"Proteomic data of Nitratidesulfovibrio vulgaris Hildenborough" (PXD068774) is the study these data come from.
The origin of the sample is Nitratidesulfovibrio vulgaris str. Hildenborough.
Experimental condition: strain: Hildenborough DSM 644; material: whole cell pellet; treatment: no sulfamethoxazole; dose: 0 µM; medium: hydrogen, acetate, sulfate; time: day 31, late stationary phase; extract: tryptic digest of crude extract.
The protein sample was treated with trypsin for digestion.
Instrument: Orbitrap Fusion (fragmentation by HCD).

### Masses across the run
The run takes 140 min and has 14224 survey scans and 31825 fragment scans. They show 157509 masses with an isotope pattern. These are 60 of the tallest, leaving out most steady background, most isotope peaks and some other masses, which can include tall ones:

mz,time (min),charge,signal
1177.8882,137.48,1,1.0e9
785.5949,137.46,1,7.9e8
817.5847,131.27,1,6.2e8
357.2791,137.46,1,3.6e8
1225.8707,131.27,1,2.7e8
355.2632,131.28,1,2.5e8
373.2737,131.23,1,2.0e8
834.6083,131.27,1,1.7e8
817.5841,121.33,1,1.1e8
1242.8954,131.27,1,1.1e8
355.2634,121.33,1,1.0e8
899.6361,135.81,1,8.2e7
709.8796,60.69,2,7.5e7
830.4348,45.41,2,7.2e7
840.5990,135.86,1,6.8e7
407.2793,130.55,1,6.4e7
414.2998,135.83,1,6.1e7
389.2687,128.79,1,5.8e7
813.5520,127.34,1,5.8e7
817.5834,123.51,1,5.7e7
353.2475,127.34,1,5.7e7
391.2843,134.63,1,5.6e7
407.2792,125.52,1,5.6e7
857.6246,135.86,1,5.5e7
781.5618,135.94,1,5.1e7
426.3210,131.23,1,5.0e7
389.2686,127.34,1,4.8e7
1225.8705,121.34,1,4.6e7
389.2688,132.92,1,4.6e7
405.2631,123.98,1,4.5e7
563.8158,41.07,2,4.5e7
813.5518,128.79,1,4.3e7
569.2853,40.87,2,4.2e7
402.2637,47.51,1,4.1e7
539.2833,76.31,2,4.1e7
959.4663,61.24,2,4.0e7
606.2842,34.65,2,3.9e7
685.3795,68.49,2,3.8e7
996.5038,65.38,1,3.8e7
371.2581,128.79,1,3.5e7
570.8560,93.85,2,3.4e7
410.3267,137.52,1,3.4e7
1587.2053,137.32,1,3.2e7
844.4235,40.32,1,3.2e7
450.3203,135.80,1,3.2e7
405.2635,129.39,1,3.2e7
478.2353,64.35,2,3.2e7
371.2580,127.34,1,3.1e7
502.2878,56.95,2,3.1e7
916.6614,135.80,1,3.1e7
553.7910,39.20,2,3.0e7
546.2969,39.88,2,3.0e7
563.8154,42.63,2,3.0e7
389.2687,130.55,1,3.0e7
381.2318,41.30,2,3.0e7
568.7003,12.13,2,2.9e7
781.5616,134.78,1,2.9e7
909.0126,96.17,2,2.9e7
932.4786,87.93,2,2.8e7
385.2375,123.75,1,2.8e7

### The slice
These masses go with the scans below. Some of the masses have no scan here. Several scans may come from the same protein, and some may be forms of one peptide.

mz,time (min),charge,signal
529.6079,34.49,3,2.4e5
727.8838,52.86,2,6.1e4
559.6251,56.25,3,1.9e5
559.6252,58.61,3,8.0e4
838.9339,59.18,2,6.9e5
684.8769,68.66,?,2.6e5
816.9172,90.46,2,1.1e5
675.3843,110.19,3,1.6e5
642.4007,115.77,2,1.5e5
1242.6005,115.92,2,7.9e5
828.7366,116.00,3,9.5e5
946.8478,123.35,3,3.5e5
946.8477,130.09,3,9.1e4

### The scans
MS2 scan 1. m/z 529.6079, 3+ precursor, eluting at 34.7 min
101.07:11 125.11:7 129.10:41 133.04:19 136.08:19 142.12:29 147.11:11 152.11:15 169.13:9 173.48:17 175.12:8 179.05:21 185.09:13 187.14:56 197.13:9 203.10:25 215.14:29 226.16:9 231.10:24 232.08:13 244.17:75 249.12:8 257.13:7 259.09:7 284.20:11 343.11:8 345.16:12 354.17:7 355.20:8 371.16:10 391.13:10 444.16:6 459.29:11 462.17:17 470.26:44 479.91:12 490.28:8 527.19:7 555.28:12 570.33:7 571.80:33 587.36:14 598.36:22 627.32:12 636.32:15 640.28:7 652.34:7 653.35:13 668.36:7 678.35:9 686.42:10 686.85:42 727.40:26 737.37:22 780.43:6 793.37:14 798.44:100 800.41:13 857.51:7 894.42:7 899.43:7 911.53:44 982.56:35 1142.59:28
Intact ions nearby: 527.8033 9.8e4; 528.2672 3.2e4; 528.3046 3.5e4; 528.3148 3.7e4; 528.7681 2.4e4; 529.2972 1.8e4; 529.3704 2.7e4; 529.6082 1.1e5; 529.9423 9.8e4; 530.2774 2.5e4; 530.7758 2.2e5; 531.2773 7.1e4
Rank 1: LTTEC(cam)AIAEKPEPK (prob. 99%)
Assignments: [(147.11, "y1"), (244.17, "y2"), (470.26, "y4"), (598.36, "y5"), (727.40, "y6"), (798.44, "y7"), (911.53, "y8"), (982.56, "y9"), (1142.59, "y10"), (571.80, "y10^2"), (636.32, "y11^2"), (686.85, "y12^2"), (737.37, "y13^2"), (215.14, "b2"), (129.10, "y1-18"), (226.16, "y2-18"), (355.20, "y3-18"), (780.43, "y7-18"), (627.32, "y11-18^2"), (197.13, "b2-18"), (187.14, "a2"), (185.09, "internal-TT-18"), (203.10, "internal-TT"), (231.10, "internal-TE"), (232.08, "internal-C(cam)A"), (345.16, "internal-C(cam)AI"), (391.13, "internal-TEC(cam)"), (462.17, "internal-TEC(cam)A"), (133.04, "Imm-C(cam)")]

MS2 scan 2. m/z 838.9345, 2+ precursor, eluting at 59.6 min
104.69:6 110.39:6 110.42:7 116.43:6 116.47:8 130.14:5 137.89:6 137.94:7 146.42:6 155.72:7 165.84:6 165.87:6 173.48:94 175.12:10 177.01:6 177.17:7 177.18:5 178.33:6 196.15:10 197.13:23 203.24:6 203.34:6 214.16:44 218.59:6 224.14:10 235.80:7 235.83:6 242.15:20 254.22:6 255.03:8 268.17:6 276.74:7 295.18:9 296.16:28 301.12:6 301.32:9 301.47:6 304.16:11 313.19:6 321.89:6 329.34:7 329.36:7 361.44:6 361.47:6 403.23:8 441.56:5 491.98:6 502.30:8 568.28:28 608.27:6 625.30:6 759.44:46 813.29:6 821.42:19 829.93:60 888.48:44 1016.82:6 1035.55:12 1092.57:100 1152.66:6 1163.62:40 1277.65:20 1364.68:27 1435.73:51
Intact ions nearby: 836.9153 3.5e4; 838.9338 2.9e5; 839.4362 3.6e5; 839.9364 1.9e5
Rank 1: QIASNAGFEGSIVVER (prob. 99%)
Assignments: [(175.12, "y1"), (304.16, "y2"), (403.23, "y3"), (502.30, "y4"), (759.44, "y7"), (888.48, "y8"), (1035.55, "y9"), (1092.57, "y10"), (1163.62, "y11"), (1277.65, "y12"), (1364.68, "y13"), (1435.73, "y14"), (242.15, "b2"), (313.19, "b3"), (224.14, "b2-18"), (295.18, "b3-18"), (296.16, "b3-17"), (568.28, "b6-17"), (625.30, "b7-17"), (214.16, "a2"), (829.93, "precursor-18^2")]

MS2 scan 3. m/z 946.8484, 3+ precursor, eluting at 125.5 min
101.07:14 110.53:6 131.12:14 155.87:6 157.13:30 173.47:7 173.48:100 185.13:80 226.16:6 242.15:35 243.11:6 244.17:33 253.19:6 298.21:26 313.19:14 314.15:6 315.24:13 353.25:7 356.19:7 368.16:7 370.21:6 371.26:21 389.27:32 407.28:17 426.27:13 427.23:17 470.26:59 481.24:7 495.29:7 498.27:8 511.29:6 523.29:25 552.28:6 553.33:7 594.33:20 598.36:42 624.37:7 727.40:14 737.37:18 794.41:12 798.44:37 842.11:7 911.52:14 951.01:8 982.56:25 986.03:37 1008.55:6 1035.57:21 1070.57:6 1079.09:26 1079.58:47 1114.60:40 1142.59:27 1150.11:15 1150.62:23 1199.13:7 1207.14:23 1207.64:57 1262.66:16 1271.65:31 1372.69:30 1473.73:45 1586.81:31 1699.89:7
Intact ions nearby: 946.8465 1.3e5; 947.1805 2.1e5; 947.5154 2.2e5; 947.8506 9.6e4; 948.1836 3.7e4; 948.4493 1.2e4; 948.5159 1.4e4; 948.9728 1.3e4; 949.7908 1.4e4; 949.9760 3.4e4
Relative to scan 1, the neutral mass is about 1251.72 Da heavier. Shared peaks include that scan's y4, y5, y6, y7, y8, y9, y10 and y13^2.
Rank 1: IALQNAASVASLLLTTEC(cam)AIAEKPEPK (prob. 99%)
Assignments: [(244.17, "y2"), (470.26, "y4"), (598.36, "y5"), (727.40, "y6"), (798.44, "y7"), (911.52, "y8"), (982.56, "y9"), (1142.59, "y10"), (1271.65, "y11"), (1372.69, "y12"), (1473.73, "y13"), (737.37, "y13^2"), (1586.81, "y14"), (1699.89, "y15"), (986.03, "y18^2"), (1035.57, "y19^2"), (1079.09, "y20^2"), (1114.60, "y21^2"), (1150.11, "y22^2"), (1207.14, "y23^2"), (185.13, "b2"), (298.21, "b3"), (426.27, "b4"), (226.16, "y2-18"), (1070.57, "y20-17^2"), (1262.66, "y24-17^2"), (523.29, "b5-17"), (594.33, "b6-17"), (1008.55, "b11-18"), (157.13, "a2"), (242.15, "internal-LQ"), (243.11, "internal-QN"), (313.19, "internal-ALQ"), (314.15, "internal-QNA"), (356.19, "internal-LQN"), (427.23, "internal-ALQN"), (101.07, "Imm-Q"), (1079.58, "y20^2 M+1"), (1150.62, "y22^2 M+1"), (1207.64, "y23^2 M+1")]

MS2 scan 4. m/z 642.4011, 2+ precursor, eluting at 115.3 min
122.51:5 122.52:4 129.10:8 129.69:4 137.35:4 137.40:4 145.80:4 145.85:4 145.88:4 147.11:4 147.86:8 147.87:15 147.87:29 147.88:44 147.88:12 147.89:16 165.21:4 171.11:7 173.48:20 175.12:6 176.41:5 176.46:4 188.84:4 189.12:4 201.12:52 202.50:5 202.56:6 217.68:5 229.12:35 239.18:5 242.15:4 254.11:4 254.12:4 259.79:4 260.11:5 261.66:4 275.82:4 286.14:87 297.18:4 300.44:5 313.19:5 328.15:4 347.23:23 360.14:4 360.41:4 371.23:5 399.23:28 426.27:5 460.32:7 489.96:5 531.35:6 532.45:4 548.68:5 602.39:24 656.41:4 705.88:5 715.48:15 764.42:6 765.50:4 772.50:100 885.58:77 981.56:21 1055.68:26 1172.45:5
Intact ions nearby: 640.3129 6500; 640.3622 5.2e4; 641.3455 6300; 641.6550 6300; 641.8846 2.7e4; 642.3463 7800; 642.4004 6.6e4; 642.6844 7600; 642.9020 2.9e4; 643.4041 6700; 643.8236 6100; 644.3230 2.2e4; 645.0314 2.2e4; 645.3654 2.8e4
Rank 1: DLGLLGIAALSLK (prob. 99%)
Assignments: [(147.11, "y1"), (347.23, "y3"), (460.32, "y4"), (531.35, "y5"), (602.39, "y6"), (715.48, "y7"), (772.50, "y8"), (885.58, "y9"), (1055.68, "y11"), (229.12, "b2"), (286.14, "b3"), (399.23, "b4"), (129.10, "y1-18"), (201.12, "a2"), (371.23, "a4"), (171.11, "internal-LG"), (313.19, "internal-GIAA")]

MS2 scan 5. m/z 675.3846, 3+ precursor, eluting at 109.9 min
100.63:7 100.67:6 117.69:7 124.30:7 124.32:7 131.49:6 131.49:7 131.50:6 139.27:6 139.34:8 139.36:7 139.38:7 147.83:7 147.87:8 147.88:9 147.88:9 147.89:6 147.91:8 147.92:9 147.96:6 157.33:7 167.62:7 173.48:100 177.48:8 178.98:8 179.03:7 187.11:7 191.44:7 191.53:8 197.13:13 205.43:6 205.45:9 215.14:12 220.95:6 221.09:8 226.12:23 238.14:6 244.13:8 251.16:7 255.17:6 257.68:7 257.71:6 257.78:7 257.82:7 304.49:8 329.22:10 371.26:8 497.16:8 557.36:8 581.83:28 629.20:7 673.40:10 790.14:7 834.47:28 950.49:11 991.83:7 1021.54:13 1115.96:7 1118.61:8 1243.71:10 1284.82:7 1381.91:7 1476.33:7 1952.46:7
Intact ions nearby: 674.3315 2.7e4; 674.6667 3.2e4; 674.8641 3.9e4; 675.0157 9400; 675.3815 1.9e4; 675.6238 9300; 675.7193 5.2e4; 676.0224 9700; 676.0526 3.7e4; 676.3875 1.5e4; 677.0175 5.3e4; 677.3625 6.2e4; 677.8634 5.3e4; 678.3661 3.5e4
Rank 1: unknown

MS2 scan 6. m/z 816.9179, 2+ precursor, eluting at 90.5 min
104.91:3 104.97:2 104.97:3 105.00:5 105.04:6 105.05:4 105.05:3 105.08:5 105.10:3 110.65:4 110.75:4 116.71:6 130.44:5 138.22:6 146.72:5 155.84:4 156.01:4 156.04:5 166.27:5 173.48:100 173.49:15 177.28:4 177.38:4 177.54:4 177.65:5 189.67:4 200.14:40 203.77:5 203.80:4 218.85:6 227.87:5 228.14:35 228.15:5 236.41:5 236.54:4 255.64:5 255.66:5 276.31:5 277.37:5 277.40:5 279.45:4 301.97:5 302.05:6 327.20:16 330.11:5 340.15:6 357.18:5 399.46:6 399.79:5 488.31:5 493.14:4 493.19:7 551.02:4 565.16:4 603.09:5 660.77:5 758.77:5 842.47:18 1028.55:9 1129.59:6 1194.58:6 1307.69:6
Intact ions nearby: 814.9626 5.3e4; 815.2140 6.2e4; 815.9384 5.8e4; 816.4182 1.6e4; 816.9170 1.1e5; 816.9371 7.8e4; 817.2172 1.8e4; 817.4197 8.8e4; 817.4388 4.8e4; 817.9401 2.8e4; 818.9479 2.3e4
Rank 1: LNEFTWGPIEEVAK (prob. 90%)
Assignments: [(842.47, "y8"), (1028.55, "y9"), (1129.59, "y10"), (228.14, "b2"), (357.18, "b3"), (340.15, "b3-17"), (200.14, "a2")]

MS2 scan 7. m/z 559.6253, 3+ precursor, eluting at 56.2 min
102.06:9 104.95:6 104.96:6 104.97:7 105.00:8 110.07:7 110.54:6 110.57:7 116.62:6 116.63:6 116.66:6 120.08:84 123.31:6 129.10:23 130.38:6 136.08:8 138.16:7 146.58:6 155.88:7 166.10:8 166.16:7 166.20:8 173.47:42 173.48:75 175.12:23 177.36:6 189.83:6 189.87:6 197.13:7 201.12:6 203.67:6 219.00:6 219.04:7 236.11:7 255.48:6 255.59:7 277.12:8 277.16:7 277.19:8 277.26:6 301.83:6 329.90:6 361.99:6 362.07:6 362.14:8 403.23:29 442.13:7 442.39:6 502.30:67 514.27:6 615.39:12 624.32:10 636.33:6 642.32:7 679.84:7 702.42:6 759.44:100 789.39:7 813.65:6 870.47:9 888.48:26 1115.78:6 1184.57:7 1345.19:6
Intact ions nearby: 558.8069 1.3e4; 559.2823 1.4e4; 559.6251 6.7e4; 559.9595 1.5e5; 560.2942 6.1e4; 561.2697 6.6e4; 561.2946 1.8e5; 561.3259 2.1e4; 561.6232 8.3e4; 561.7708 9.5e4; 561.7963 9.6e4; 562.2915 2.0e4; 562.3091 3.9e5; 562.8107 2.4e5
Same neutral mass as scan 2, in a different charge state, but 3 min earlier. The peaks in common include that scan's y1, y3, y4, y7 and y8.
Rank 1: QIASNAGFEGSIVVER (prob. 99%)
Assignments: [(175.12, "y1"), (403.23, "y3"), (502.30, "y4"), (615.39, "y5"), (702.42, "y6"), (759.44, "y7"), (888.48, "y8"), (514.27, "b5"), (642.32, "b7"), (789.39, "b8"), (870.47, "y8-18"), (624.32, "b7-18"), (201.12, "internal-SI"), (277.12, "internal-FE"), (102.06, "Imm-E"), (120.08, "Imm-F")]

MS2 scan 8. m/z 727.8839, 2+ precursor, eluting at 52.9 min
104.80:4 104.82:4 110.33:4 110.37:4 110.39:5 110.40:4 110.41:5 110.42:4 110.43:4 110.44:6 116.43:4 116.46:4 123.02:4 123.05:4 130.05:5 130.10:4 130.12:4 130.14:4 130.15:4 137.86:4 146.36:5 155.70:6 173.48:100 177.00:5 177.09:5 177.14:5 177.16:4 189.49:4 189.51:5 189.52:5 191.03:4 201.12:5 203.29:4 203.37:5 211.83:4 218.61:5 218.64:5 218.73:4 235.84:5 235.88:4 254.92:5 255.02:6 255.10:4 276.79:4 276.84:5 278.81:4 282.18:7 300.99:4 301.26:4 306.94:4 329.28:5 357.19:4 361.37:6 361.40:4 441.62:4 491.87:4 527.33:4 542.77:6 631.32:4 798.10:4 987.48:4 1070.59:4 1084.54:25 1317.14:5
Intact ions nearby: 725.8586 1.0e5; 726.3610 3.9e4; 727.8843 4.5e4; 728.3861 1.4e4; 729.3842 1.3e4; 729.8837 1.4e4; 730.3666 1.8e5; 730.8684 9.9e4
Rank 1: ISVAPENLGGNLDR (prob. 90%)
Assignments: [(631.32, "y6"), (987.48, "y9"), (1084.54, "y10"), (542.77, "y10^2"), (201.12, "b2"), (282.18, "b3-18")]

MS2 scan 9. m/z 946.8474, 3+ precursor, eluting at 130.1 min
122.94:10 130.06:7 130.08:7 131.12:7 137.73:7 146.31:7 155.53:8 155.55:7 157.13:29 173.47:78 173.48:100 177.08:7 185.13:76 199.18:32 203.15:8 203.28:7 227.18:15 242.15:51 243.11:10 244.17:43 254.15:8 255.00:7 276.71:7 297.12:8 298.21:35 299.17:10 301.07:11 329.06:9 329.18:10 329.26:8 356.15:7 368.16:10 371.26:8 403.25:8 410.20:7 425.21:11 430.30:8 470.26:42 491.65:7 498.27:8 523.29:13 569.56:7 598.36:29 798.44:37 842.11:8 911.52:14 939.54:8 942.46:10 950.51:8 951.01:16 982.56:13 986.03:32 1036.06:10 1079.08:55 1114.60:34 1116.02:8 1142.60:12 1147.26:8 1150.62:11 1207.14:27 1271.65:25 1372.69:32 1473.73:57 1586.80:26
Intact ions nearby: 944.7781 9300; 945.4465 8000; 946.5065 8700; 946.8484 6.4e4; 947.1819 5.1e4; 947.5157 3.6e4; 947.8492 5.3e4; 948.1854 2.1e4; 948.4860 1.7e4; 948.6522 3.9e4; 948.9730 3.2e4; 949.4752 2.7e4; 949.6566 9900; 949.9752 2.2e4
The same precursor as scan 3, but 5 min later. Shared peaks include scan 3's y11, y12, y13, y14, y18^2, y20^2, y21^2 and y23^2.
Rank 1: IALQNAASVASLLLTTEC(cam)AIAEKPEPK (prob. 99%)
Assignments: [(244.17, "y2"), (470.26, "y4"), (598.36, "y5"), (798.44, "y7"), (911.52, "y8"), (982.56, "y9"), (1142.60, "y10"), (1271.65, "y11"), (1372.69, "y12"), (1473.73, "y13"), (1586.80, "y14"), (950.51, "y17^2"), (986.03, "y18^2"), (1079.08, "y20^2"), (1114.60, "y21^2"), (1207.14, "y23^2"), (185.13, "b2"), (298.21, "b3"), (939.54, "b10"), (523.29, "b5-17"), (157.13, "a2"), (199.18, "internal-LL-28"), (227.18, "internal-LL"), (242.15, "internal-LQ"), (243.11, "internal-QN"), (951.01, "y17^2 M+1")]

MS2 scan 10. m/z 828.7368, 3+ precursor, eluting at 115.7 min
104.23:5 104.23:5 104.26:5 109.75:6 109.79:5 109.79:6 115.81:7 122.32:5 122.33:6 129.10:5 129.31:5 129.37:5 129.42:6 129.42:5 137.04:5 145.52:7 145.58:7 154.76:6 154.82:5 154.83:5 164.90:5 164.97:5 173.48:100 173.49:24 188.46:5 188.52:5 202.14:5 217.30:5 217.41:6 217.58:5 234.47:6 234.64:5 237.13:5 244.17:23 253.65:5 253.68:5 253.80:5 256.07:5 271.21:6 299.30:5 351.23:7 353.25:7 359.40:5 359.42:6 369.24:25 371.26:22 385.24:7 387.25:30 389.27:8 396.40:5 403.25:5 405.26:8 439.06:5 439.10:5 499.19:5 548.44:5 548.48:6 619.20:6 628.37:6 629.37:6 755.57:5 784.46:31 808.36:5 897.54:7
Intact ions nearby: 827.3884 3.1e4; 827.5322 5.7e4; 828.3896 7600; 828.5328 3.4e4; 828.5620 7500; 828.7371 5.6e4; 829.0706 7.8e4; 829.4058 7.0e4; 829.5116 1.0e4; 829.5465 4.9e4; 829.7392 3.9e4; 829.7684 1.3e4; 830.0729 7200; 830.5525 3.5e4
Rank 1: DGFGFNAATGEYEDLIGVGVIDPK (prob. 60%)
Assignments: [(244.17, "y2"), (628.37, "y6"), (784.46, "y8"), (897.54, "y9"), (129.10, "y1-18")]

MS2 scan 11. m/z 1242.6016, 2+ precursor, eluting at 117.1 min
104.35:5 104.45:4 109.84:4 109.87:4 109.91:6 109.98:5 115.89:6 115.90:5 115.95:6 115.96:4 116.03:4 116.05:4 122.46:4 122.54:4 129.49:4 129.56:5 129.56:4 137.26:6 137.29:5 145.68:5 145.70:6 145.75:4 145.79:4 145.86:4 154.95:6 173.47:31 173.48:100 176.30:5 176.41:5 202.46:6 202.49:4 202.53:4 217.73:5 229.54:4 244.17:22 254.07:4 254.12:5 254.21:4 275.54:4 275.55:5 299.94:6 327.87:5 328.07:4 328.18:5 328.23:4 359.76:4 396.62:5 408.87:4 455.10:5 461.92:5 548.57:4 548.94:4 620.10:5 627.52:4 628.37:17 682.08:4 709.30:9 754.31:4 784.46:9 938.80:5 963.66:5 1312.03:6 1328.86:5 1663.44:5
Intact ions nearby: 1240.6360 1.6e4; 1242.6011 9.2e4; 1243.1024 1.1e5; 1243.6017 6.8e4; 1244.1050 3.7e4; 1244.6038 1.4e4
Rank 1: DGFGFNAATGEYEDLIGVGVIDPK (prob. 60%)
Assignments: [(244.17, "y2"), (628.37, "y6"), (784.46, "y8"), (709.30, "b7")]

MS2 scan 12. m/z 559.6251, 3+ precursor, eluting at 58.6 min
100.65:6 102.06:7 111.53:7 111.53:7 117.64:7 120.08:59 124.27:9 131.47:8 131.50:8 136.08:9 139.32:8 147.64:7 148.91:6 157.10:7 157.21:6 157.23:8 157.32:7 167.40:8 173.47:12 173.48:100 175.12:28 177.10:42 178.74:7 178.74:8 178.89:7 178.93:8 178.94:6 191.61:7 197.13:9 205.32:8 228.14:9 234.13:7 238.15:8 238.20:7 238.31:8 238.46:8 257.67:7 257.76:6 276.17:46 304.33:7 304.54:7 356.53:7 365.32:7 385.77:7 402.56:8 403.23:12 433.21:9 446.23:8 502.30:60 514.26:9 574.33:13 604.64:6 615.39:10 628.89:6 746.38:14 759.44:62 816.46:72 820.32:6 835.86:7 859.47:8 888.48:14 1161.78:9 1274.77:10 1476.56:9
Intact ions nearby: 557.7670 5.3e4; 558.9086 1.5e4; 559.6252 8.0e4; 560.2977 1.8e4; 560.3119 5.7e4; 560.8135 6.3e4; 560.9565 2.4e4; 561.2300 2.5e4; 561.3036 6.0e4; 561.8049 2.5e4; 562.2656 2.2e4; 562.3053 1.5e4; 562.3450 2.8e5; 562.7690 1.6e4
The same precursor as scan 7, but 2 min later. Shared peaks include that scan's b5, y1, y3, y4, y5, y7 and y8.
Rank 1: QIASNAGFEGSIVVER (prob. 90%)
Assignments: [(175.12, "y1"), (403.23, "y3"), (502.30, "y4"), (615.39, "y5"), (759.44, "y7"), (888.48, "y8"), (514.26, "b5"), (102.06, "Imm-E"), (120.08, "Imm-F")]

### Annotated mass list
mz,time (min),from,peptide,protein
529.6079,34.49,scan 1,LTTEC(cam)AIAEKPEPK,groEL
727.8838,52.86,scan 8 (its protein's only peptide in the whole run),ISVAPENLGGNLDR,"Cell division protein FtsQ, putative (Q728V1) (rests on one peptide)"
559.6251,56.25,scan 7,QIASNAGFEGSIVVER,groEL
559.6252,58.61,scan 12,QIASNAGFEGSIVVER,groEL
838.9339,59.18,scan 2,QIASNAGFEGSIVVER,groEL
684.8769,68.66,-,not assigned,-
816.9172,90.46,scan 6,LNEFTWGPIEEVAK,"Membrane protein, putative (Q72G34)"
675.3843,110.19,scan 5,not assigned,-
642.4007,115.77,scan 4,DLGLLGIAALSLK,"Membrane protein, putative (Q72G34)"
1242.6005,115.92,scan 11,DGFGFNAATGEYEDLIGVGVIDPK (uncertain),"groEL, if the peptide is right"
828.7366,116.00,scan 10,DGFGFNAATGEYEDLIGVGVIDPK (uncertain),"groEL, if the peptide is right"
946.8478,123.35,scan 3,IALQNAASVASLLLTTEC(cam)AIAEKPEPK,groEL
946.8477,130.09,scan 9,IALQNAASVASLLLTTEC(cam)AIAEKPEPK,groEL

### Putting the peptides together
- Scans 1, 2, 3, 7, 9 and 12: 3 peptides of Chaperonin GroEL (groEL, Q72AL6). These scans cover residues 453-468 and 502-528 of its 547 residues. Scans 10 and 11 may belong here too.
- Scans 4 and 6: 2 peptides of Membrane protein, putative (DVU_0027, Q72G34). These scans cover residues 297-309 and 318-331 of its 474 residues.